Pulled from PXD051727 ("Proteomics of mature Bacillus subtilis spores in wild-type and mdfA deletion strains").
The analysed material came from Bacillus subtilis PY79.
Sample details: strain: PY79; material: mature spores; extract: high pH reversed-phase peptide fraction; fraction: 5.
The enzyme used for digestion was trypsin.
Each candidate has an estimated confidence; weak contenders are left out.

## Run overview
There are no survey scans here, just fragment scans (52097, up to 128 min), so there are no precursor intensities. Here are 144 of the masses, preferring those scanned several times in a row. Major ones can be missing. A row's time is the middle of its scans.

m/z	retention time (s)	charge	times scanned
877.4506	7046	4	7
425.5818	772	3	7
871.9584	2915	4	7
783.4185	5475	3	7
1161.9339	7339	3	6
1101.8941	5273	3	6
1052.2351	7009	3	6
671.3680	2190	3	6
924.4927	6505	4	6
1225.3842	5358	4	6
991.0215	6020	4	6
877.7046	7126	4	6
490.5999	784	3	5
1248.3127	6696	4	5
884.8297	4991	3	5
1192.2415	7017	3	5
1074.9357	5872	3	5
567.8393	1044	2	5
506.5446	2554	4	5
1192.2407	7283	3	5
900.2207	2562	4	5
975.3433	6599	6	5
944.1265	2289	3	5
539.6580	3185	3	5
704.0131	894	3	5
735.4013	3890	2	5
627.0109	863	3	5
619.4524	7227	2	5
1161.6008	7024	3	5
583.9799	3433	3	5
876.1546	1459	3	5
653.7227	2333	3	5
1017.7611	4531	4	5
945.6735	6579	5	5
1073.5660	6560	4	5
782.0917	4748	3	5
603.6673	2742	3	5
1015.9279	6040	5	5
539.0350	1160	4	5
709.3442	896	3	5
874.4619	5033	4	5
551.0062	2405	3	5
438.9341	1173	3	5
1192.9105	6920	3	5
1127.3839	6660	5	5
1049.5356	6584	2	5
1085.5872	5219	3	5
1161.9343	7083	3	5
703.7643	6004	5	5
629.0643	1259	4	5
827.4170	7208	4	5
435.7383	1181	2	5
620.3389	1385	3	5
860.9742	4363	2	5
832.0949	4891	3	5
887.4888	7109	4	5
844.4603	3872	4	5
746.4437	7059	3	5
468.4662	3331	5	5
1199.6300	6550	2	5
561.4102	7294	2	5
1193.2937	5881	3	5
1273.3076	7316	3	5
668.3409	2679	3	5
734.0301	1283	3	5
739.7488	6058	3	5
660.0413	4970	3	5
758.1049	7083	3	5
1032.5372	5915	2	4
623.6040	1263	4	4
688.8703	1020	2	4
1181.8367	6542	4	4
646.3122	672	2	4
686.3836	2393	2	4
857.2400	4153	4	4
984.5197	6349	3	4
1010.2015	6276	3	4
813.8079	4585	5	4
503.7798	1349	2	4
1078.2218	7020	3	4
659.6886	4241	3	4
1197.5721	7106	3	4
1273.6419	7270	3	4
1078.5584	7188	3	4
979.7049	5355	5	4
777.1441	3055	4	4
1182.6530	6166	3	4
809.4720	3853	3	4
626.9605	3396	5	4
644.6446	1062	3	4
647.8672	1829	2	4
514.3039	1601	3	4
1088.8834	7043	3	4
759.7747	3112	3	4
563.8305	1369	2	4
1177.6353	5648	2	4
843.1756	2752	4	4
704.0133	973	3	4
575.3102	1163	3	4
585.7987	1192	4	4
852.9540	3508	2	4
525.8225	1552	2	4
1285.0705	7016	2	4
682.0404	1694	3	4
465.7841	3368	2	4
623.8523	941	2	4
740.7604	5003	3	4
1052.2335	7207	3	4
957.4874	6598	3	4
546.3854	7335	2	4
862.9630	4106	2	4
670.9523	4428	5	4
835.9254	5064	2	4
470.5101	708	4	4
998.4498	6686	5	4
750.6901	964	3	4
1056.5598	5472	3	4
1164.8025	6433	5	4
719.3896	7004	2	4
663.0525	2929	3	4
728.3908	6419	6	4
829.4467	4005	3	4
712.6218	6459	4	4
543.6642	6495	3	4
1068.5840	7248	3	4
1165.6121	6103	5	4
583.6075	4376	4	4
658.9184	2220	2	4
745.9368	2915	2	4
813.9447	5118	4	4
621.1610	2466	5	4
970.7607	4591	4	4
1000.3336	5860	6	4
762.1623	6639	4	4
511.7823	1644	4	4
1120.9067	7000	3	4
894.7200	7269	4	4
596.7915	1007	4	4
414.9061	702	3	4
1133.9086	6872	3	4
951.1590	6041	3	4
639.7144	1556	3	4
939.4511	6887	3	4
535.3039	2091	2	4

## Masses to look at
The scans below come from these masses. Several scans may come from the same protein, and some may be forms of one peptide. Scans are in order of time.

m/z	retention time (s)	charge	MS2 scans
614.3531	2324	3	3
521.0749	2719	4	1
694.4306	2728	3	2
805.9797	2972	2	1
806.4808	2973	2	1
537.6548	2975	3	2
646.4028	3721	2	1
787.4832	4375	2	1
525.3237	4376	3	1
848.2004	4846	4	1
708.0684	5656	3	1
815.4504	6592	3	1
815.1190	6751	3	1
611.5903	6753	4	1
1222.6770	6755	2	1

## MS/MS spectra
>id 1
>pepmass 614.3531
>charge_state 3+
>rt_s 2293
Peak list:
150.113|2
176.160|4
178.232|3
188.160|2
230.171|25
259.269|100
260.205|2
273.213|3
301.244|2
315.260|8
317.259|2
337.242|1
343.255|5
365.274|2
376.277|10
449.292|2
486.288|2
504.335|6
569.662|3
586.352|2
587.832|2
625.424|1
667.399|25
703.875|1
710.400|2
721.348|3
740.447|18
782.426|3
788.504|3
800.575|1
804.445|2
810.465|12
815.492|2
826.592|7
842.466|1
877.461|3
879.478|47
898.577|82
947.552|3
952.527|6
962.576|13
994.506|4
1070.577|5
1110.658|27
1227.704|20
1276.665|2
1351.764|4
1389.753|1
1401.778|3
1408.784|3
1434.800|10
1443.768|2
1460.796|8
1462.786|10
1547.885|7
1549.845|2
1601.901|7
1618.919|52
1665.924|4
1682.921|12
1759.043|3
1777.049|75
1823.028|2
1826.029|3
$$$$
Peptide call: (tmt)-LM(ox)K(tmt)DPDYQK(tmt)
ID confidence: high, 99%
Source protein: Spore germination protein GerD (gerD, P16450)
Interpreted peaks:
whole tag: 230.17
a1: 315.26
b1: 343.26
y1: 376.28
y2: 504.34
b6^2: 587.83
y3: 667.40
y4: 782.43
y5: 879.48
b4-CH4SO: 898.58
b4: 962.58
y6: 994.51
b6-CH4SO: 1110.66
y7: 1351.76
b8-CH4SO: 1401.78
y8-CH4SO: 1434.80

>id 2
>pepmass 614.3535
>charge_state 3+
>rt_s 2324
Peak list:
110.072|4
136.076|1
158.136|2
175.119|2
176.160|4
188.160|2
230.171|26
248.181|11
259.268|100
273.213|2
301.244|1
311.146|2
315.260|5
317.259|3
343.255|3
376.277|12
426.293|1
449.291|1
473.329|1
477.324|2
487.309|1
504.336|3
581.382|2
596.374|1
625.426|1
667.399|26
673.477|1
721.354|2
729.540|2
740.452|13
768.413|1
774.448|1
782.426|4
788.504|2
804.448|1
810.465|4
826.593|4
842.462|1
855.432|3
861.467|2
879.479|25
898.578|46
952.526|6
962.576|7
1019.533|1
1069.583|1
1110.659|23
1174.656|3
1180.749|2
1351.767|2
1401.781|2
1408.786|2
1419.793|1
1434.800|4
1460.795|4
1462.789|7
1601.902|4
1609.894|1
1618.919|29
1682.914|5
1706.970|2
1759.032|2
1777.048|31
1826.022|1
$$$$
The same precursor as scan 1. The peaks in common include scan 1's b1, b4, y1, y2, y3, y4, y5 and y7.
Peptide call: (tmt)-LM(ox)K(tmt)DPDYQK(tmt)
ID confidence: high, 99%
Source protein: Spore germination protein GerD (gerD, P16450)
Interpreted peaks:
imm. Y: 136.08
whole tag: 230.17
a1: 315.26
b1: 343.26
y1: 376.28
b2-CH4SO: 426.29
y2-NH3: 487.31
y2: 504.34
y3: 667.40
y4: 782.43
y5-H2O: 861.47
y5: 879.48
b4-CH4SO: 898.58
b4: 962.58
b6-CH4SO: 1110.66
b6: 1174.66
y7: 1351.77
b8-CH4SO: 1401.78
y8-CH4SO: 1434.80

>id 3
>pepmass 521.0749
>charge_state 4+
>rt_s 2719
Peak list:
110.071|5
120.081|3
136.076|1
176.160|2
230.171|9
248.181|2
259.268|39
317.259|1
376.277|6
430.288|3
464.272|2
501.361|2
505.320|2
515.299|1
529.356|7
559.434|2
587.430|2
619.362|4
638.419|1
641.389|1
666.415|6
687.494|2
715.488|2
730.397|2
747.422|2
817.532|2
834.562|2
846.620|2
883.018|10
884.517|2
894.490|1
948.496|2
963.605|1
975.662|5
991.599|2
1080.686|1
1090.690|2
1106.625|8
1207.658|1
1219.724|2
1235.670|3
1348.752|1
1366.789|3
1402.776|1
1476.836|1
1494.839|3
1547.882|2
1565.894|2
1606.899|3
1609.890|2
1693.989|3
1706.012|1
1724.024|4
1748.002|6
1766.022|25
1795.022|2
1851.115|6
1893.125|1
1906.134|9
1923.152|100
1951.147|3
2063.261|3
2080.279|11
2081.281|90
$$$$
Peptide call: (tmt)-K(tmt)QFEDELK(tmt)K(tmt)
ID confidence: fairly high, 90%
Source protein: Spore germination protein GerD (gerD, P16450)
Interpreted peaks:
imm. F: 120.08
whole tag: 230.17
y1: 376.28
a1: 559.43
b1: 587.43
a2: 687.49
b2: 715.49
a3: 834.56
y3: 846.62
a4: 963.61
y4: 975.66
b4: 991.60
y5: 1090.69
b5: 1106.63
y6: 1219.72
b6: 1235.67
b7: 1348.75
y7: 1366.79
y8-H2O: 1476.84
b8: 1706.01
p: 2081.28

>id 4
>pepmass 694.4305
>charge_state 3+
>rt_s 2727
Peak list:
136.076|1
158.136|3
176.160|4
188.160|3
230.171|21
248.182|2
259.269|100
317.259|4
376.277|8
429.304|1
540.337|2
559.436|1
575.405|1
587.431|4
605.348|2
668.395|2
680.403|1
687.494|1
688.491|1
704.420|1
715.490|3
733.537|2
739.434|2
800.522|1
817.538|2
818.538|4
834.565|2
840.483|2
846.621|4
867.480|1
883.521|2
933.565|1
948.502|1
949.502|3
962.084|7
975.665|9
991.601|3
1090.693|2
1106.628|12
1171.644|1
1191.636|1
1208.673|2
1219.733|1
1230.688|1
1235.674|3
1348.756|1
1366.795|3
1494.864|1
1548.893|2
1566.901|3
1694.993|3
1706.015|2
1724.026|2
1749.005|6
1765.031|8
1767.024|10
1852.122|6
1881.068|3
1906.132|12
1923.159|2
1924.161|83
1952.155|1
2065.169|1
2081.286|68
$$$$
The same neutral mass as scan 3, in a different charge state and at about the same time. Shared peaks include that scan's b7, b8, y1, y3, y4, y5, y6 and y7.
Peptide call: (tmt)-K(tmt)QFEDELK(tmt)K(tmt)
ID confidence: fairly high, 90%
Source protein: Spore germination protein GerD (gerD, P16450)
Interpreted peaks:
whole tag: 230.17
y1: 376.28
a1: 559.44
b1: 587.43
a2: 687.49
b2: 715.49
y2: 733.54
a3: 834.57
y3: 846.62
y4: 975.67
b4: 991.60
y5: 1090.69
b5: 1106.63
y6: 1219.73
b6: 1235.67
b7: 1348.76
y7: 1366.80
y8: 1494.86
b8: 1706.02
p: 2081.29

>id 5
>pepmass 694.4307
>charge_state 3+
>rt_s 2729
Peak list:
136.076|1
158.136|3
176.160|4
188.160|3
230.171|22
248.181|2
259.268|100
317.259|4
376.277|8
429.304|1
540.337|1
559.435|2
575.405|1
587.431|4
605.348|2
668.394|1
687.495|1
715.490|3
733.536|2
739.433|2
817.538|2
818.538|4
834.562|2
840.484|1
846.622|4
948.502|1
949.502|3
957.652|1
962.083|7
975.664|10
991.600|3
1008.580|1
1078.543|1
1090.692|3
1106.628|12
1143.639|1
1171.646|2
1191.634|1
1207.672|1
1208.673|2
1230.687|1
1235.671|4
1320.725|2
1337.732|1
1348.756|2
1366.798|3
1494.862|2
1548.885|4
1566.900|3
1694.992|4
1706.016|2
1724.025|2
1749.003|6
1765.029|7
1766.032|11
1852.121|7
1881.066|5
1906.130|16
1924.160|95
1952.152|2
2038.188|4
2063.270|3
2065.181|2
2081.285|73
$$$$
The same neutral mass as scan 3, in a different charge state and at about the same time. Shared peaks include scan 3's b6, b7, b8, y1, y3, y4, y5 and y7.
Peptide call: (tmt)-K(tmt)QFEDELK(tmt)K(tmt)
ID confidence: fairly high, 90%
Source protein: Spore germination protein GerD (gerD, P16450)
Interpreted peaks:
whole tag: 230.17
y1: 376.28
a1: 559.44
b1: 587.43
a2: 687.50
b2: 715.49
y2: 733.54
a3: 834.56
y3: 846.62
y4-H2O: 957.65
y4: 975.66
b4: 991.60
y5: 1090.69
b5: 1106.63
a6: 1207.67
b6: 1235.67
b7: 1348.76
y7: 1366.80
y8: 1494.86
b8: 1706.02
p: 2081.29

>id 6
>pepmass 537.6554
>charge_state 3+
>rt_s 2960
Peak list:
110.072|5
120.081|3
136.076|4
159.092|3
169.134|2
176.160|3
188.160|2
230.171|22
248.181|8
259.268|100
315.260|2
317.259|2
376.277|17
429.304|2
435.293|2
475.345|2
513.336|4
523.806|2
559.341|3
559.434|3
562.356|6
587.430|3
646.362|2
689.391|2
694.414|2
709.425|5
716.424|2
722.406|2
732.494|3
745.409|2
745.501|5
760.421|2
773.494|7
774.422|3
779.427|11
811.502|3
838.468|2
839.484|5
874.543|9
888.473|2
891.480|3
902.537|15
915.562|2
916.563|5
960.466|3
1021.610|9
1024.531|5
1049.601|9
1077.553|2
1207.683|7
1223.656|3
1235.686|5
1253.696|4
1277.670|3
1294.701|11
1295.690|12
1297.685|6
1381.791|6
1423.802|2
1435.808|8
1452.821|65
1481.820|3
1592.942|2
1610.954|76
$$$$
Peptide call: (tmt)-K(tmt)GEEFWK(tmt)
ID confidence: high, 98%
Source protein: Spore germination protein GerD (gerD, P16450)
Interpreted peaks:
imm. F: 120.08
imm. W: 159.09
whole tag: 230.17
y1: 376.28
a1: 559.43
y2: 562.36
b1: 587.43
y3: 709.43
a3: 745.50
b3: 773.49
y4: 838.47
a4: 874.54
b4: 902.54
a5: 1021.61
y6: 1024.53
b5: 1049.60
a6: 1207.68
b6: 1235.69
p: 1610.95

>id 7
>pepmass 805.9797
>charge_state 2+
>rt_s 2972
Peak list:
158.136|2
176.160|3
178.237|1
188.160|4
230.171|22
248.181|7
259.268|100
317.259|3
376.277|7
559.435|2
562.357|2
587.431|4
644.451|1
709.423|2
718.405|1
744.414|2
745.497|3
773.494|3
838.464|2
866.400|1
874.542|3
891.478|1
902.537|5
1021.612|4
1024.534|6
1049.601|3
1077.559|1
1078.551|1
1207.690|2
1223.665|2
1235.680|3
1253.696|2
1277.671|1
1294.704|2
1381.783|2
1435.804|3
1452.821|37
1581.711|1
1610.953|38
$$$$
Same neutral mass as scan 6, at another charge and at about the same time. The peaks in common include scan 6's b4, b5, b6, y1, y2, y3, y4 and y6.
Peptide call: (tmt)-K(tmt)GEEFWK(tmt)
ID confidence: fairly high, 90%
Source protein: Spore germination protein GerD (gerD, P16450)
Interpreted peaks:
whole tag: 230.17
y1: 376.28
a1: 559.44
y2: 562.36
b1: 587.43
b2: 644.45
y3: 709.42
a3: 745.50
b3: 773.49
y4: 838.46
a4: 874.54
b4: 902.54
a5: 1021.61
y6: 1024.53
b5: 1049.60
a6: 1207.69
b6: 1235.68
p: 1610.95

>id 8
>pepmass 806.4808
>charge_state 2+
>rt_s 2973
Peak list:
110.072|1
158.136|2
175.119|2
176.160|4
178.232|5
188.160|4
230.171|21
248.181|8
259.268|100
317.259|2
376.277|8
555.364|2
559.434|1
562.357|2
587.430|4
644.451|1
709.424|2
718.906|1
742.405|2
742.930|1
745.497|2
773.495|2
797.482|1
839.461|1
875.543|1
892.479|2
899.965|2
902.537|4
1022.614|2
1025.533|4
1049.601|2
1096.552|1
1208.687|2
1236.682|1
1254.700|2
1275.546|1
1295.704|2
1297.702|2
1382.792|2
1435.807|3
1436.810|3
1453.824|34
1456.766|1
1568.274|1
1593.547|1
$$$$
Peptide call: (tmt)-K(tmt)GEEFWK(tmt) picked at isotope +1
ID confidence: fairly high, 85%
Source protein: Spore germination protein GerD (gerD, P16450)
Interpreted peaks:
whole tag: 230.17
y1: 376.28
a1: 559.43
y2: 562.36
b1: 587.43
b2: 644.45
y3: 709.42
a3: 745.50
b3: 773.50
b4: 902.54
b5: 1049.60

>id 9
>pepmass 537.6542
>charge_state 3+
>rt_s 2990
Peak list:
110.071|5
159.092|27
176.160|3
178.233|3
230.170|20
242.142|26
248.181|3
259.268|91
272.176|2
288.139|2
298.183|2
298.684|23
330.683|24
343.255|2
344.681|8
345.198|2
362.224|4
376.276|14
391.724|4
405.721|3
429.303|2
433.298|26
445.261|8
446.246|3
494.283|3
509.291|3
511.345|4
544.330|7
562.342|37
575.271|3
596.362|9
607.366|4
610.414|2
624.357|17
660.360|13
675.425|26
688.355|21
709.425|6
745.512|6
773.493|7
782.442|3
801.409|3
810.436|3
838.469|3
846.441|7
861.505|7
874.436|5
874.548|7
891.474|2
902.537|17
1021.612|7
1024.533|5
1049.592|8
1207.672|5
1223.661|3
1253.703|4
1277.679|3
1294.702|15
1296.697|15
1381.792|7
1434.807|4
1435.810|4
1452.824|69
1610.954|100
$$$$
Same precursor as scan 6. The peaks in common include scan 6's b3, b4, y1, y3, y4 and y6.
Peptide call: (tmt)-K(tmt)GEEFWK(tmt)
ID confidence: fairly high, 90%
Source protein: Spore germination protein GerD (gerD, P16450)
Interpreted peaks:
imm. W: 159.09
whole tag: 230.17
y1: 376.28
y3: 709.43
b3: 773.49
y4: 838.47
a4: 874.55
b4: 902.54
y6: 1024.53
p: 1610.95

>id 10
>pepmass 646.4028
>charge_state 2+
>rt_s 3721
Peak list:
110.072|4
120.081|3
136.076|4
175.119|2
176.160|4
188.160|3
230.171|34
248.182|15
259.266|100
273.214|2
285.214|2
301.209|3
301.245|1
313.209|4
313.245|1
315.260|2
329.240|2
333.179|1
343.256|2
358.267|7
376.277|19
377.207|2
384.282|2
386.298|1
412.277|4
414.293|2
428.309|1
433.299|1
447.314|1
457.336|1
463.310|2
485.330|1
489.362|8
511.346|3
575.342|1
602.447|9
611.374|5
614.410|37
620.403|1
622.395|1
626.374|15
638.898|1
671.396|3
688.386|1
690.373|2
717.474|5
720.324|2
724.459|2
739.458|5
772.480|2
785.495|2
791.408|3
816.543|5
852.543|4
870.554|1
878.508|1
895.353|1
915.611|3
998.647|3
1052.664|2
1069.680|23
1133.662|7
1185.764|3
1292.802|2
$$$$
Peptide call: (tmt)-M(ox)VVDILK(tmt)
ID confidence: fairly high, 90%
Source protein: Spore germination protein GerD (gerD, P16450)
Interpreted peaks:
whole tag: 230.17
y1-H2O: 358.27
y1: 376.28
b1: 377.21
b2-CH4SO: 412.28
y2: 489.36
b3-CH4SO: 511.35
b3: 575.34
y3: 602.45
p-CH4SO^2: 614.41
b4-CH4SO: 626.37
b4: 690.37
y4: 717.47
b5-CH4SO: 739.46
y5: 816.54
b6-CH4SO: 852.54
y6: 915.61

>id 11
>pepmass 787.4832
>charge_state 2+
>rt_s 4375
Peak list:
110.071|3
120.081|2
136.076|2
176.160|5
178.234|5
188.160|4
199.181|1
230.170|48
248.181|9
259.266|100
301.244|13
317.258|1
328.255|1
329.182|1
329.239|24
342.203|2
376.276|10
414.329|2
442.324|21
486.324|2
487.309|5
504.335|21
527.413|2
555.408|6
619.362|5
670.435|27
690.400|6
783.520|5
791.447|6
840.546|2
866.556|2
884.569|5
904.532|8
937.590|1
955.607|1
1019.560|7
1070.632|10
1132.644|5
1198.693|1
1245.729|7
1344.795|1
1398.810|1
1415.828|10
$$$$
Peptide call: (tmt)-VLIDLTADQK(tmt)
ID confidence: high, 99%
Source protein: Cell division protein FtsX (ftsX, O34876)
Interpreted peaks:
whole tag: 230.17
a1: 301.24
b1: 329.24
int(LID): 342.20
y1: 376.28
a2: 414.33
b2: 442.32
y2-H2O: 486.32
y2-NH3: 487.31
y2: 504.34
a3: 527.41
b3: 555.41
y3: 619.36
b4: 670.44
y4: 690.40
b5: 783.52
y5: 791.45
b6-H2O: 866.56
b6: 884.57
y6: 904.53
b7-H2O: 937.59
b7: 955.61
y7: 1019.56
b8: 1070.63
y8: 1132.64
b9: 1198.69
y9: 1245.73

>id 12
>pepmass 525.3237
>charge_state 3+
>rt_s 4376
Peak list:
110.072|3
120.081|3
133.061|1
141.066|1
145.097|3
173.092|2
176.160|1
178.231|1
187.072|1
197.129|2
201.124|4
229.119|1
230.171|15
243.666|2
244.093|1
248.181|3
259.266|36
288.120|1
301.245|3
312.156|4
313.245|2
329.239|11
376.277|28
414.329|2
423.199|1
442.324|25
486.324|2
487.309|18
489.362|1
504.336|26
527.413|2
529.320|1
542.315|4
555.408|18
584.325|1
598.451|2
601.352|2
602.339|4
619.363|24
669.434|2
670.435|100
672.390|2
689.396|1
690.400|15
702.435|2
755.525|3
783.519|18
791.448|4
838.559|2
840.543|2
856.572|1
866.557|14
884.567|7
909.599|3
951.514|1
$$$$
Same neutral mass as scan 11, in a different charge state and at about the same time. Shared peaks include that scan's b4, b5, b6, y1, y2, y3, y4 and y5.
Peptide call: (tmt)-VLIDLTADQK(tmt)
ID confidence: high, 99%
Source protein: Cell division protein FtsX (ftsX, O34876)
Interpreted peaks:
int(TA-CO): 145.10
int(TA): 173.09
int(AD): 187.07
int(ID-CO): 201.12
int(ID): 229.12
whole tag: 230.17
int(DQ): 244.09
int(TAD): 288.12
a1: 301.25
b1: 329.24
y1: 376.28
a2: 414.33
b2: 442.32
y2-H2O: 486.32
y2-NH3: 487.31
y2: 504.34
a3: 527.41
b3: 555.41
y3-H2O: 601.35
y3-NH3: 602.34
y3: 619.36
b4: 670.44
y4-H2O: 672.39
y4: 690.40
a5: 755.53
b5: 783.52
y5: 791.45
a6: 856.57
b6-H2O: 866.56
b6: 884.57

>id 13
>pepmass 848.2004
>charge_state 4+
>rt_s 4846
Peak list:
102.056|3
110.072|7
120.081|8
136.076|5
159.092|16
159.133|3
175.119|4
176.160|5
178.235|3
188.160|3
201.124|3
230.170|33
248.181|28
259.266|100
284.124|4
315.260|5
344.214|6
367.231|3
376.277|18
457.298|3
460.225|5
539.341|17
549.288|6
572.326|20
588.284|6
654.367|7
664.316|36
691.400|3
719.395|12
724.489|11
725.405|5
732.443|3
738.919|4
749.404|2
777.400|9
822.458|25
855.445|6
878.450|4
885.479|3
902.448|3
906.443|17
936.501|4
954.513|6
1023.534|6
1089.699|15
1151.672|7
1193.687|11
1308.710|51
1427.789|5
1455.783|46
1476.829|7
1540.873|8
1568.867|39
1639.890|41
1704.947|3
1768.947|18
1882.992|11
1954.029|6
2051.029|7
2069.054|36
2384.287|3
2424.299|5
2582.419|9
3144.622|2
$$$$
Peptide call: (tmt)-HK(tmt)PWADDFLAENADIAISNPADYK(tmt) picked at isotope +1
ID confidence: high, 99%
Source protein: tRNA (guanine-N(7)-)-methyltransferase (trmB, O34522)
Interpreted peaks:
imm. E: 102.06
imm. H: 110.07
imm. F: 120.08
imm. Y: 136.08
imm. W: 159.09
int(IS): 201.12
whole tag: 230.17
int(PAD): 284.12
b1: 367.23
y1: 376.28
y2: 539.34
y3: 654.37
b8-H2O^2: 719.40
b2: 724.49
y4: 725.41
y5: 822.46
y15-NH3^2: 902.45
y6: 936.50
y7: 1023.53
b6: 1193.69
b7: 1308.71
a8: 1427.79
b8: 1455.78
a9: 1540.87
b9: 1568.87
b10: 1639.89
b11: 1768.95
b12: 1882.99
b13: 1954.03
b14-H2O: 2051.03
b14: 2069.05

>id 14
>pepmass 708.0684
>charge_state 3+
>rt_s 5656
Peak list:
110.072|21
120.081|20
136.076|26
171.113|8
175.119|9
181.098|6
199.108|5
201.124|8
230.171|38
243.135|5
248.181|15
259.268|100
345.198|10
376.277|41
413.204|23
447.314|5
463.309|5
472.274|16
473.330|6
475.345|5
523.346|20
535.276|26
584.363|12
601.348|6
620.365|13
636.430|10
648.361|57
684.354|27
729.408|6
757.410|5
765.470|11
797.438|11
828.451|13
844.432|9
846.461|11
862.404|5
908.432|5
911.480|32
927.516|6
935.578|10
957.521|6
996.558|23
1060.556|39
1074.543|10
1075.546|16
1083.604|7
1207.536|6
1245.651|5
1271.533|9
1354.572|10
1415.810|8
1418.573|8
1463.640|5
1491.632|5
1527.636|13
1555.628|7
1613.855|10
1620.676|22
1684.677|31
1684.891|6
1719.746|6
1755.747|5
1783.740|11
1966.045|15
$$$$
Peptide call: (tmt)-QNPDINYIGIELFK(tmt)
ID confidence: high, 99%
Source protein: tRNA (guanine-N(7)-)-methyltransferase (trmB, O34522)
Interpreted peaks:
imm. F: 120.08
imm. Y: 136.08
whole tag: 230.17
y1: 376.28
b2: 472.27
y2: 523.35
y3: 636.43
b4: 684.35
y4: 765.47
b5: 797.44
b6: 911.48
y6: 935.58
b7: 1074.54

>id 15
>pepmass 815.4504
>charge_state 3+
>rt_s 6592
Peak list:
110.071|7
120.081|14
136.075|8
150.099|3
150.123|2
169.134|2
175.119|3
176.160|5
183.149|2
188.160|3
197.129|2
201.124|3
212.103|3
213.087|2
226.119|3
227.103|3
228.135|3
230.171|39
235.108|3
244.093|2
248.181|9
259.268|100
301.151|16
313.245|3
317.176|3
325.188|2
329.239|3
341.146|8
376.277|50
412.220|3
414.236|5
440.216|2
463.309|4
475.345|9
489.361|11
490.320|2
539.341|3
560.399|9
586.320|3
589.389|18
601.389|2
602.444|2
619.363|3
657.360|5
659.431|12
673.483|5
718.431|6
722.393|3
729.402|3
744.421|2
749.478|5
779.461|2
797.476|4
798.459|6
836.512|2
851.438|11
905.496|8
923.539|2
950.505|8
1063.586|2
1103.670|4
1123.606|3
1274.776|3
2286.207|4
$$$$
Peptide call: (tmt)-SYLEEVINETLSSPLYK(tmt) picked at isotope +1
ID confidence: fairly high, 95%
Source protein: Spore germination protein GerD (gerD, P16450)
Interpreted peaks:
imm. Y: 136.08
whole tag: 230.17
y1: 376.28
y2: 539.34
b4: 722.39
y4: 749.48
y5: 836.51
b5: 851.44
y6: 923.54
b6: 950.51
b7: 1063.59

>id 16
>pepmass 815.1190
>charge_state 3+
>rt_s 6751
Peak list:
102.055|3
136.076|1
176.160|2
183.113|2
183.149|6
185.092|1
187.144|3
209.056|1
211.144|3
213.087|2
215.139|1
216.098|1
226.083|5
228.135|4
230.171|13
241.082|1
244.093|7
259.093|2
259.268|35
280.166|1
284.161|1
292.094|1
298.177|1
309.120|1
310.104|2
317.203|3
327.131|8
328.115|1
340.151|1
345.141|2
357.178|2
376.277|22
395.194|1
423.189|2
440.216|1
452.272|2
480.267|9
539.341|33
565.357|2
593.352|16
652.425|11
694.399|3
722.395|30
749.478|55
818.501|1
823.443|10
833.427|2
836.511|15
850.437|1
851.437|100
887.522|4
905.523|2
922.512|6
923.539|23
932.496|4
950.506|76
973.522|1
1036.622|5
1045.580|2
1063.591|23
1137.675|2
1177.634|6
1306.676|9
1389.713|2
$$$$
Peptide call: (tmt)-SYLEEVINETLSSPLYK(tmt)
ID confidence: high, 99%
Source protein: Spore germination protein GerD (gerD, P16450)
Interpreted peaks:
imm. E: 102.06
imm. Y: 136.08
int(PL-CO): 183.15
int(SP): 185.09
int(TL-CO): 187.14
int(PL): 211.14
int(TL): 215.14
int(NE-CO): 216.10
int(NE-H2O): 226.08
int(IN): 228.14
whole tag: 230.17
int(EE-H2O): 241.08
int(NE): 244.09
int(EE): 259.09
int(SPL-H2O): 280.17
int(SPL): 298.18
b1: 317.20
int(NET-H2O): 327.13
int(NET): 345.14
int(INE): 357.18
y1: 376.28
a2: 452.27
b2: 480.27
y2: 539.34
a3: 565.36
b3: 593.35
y3: 652.43
a4: 694.40
b4: 722.40
y4: 749.48
y5-H2O: 818.50
a5: 823.44
b5-H2O: 833.43
y5: 836.51
b5: 851.44
a6: 922.51
y6: 923.54
b6-H2O: 932.50
b6: 950.51
y7: 1036.62
b7-H2O: 1045.58
b7: 1063.59
y8: 1137.68
b8: 1177.63
b9: 1306.68
b10-H2O: 1389.71

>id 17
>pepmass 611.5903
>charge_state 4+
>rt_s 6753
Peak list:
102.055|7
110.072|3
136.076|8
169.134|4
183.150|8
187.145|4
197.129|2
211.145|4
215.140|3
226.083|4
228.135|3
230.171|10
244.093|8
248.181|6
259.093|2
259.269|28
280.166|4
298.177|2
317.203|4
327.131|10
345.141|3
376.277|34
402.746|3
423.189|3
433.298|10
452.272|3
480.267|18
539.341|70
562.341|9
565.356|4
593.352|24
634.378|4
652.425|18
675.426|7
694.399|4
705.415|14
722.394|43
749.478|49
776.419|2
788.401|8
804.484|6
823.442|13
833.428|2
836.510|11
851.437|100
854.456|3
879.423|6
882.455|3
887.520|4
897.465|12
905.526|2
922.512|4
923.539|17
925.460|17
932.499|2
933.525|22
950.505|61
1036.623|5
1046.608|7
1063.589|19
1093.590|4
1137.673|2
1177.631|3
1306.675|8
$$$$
Same neutral mass as scan 16, at another charge and at about the same time. The peaks in common include that scan's y1, y2, y3, y4, y5, y6, y7 and y8.
Peptide call: (tmt)-SYLEEVINETLSSPLYK(tmt)
ID confidence: high, 99%
Source protein: Spore germination protein GerD (gerD, P16450)
Interpreted peaks:
imm. E: 102.06
imm. Y: 136.08
int(PL-CO): 183.15
int(TL-CO): 187.15
int(TL-H2O): 197.13
int(PL): 211.15
int(TL): 215.14
int(NE-H2O): 226.08
int(IN): 228.14
whole tag: 230.17
int(NE): 244.09
int(EE): 259.09
int(SPL-H2O): 280.17
int(SPL): 298.18
b1: 317.20
int(NET-H2O): 327.13
int(NET): 345.14
y1: 376.28
a2: 452.27
b2: 480.27
y2: 539.34
a3: 565.36
b3: 593.35
y3: 652.43
a4: 694.40
b4: 722.39
y4: 749.48
a5: 823.44
b5-H2O: 833.43
y5: 836.51
b5: 851.44
y6-H2O: 905.53
a6: 922.51
y6: 923.54
b6-H2O: 932.50
b6: 950.51
y7: 1036.62
b7: 1063.59
y8: 1137.67
b8: 1177.63
b9: 1306.68

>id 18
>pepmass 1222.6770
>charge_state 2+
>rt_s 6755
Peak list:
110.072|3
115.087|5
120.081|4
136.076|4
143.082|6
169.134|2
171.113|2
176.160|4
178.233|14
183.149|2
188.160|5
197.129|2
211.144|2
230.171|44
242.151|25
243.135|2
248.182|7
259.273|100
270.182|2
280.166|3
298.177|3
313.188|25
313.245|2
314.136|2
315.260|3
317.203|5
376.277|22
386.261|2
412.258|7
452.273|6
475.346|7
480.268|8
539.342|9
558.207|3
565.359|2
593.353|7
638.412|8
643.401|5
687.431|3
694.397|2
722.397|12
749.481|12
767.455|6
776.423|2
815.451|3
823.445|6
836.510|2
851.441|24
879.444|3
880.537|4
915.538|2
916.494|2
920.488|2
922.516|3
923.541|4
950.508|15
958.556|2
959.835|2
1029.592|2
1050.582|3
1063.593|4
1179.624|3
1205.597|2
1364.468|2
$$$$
Peptide call: (tmt)-SYLEEVINETLSSPLYK(tmt) picked at isotope +1
ID confidence: high, 98%
Source protein: Spore germination protein GerD (gerD, P16450)
Interpreted peaks:
imm. Y: 136.08
whole tag: 230.17
int(SPL-H2O): 280.17
int(SPL): 298.18
b1: 317.20
y1: 376.28
a2: 452.27
b2: 480.27
y2: 539.34
a3: 565.36
b3: 593.35
a4: 694.40
b4: 722.40
y4: 749.48
a5: 823.45
y5: 836.51
b5: 851.44
a6: 922.52
y6: 923.54
b6: 950.51
b7: 1063.59

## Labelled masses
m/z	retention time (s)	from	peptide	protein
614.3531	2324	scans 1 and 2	(tmt)-LM(ox)K(tmt)DPDYQK(tmt)	gerD
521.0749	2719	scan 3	(tmt)-K(tmt)QFEDELK(tmt)K(tmt)	gerD
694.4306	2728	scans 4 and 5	(tmt)-K(tmt)QFEDELK(tmt)K(tmt)	gerD
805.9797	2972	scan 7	(tmt)-K(tmt)GEEFWK(tmt)	gerD
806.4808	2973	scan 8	(tmt)-K(tmt)GEEFWK(tmt) picked at isotope +1	gerD
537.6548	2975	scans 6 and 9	(tmt)-K(tmt)GEEFWK(tmt)	gerD
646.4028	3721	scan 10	(tmt)-M(ox)VVDILK(tmt)	gerD
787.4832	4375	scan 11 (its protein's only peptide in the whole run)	(tmt)-VLIDLTADQK(tmt)	ftsX (rests on one peptide)
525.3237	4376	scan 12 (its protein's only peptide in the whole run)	(tmt)-VLIDLTADQK(tmt)	ftsX (rests on one peptide)
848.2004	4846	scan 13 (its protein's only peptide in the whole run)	(tmt)-HK(tmt)PWADDFLAENADIAISNPADYK(tmt) picked at isotope +1	trmB (rests on one peptide)
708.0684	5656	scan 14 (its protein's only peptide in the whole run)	(tmt)-QNPDINYIGIELFK(tmt)	trmB (rests on one peptide)
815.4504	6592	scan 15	(tmt)-SYLEEVINETLSSPLYK(tmt) picked at isotope +1	gerD
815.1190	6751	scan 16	(tmt)-SYLEEVINETLSSPLYK(tmt)	gerD
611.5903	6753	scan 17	(tmt)-SYLEEVINETLSSPLYK(tmt)	gerD
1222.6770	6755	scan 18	(tmt)-SYLEEVINETLSSPLYK(tmt) picked at isotope +1	gerD

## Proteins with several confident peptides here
- Scans 1, 2, 3, 4, 5, 6, 7, 8, 9, 10, 15, 16, 17 and 18: 5 peptides of Spore germination protein GerD (gerD, P16450). These scans cover residues 37-43, 83-89, 116-124 and 150-175 of its 185 residues.
- Scans 13 and 14: 2 peptides of tRNA (guanine-N(7)-)-methyltransferase (trmB, O34522). These scans cover residues 5-28 and 59-72 of its 213 residues.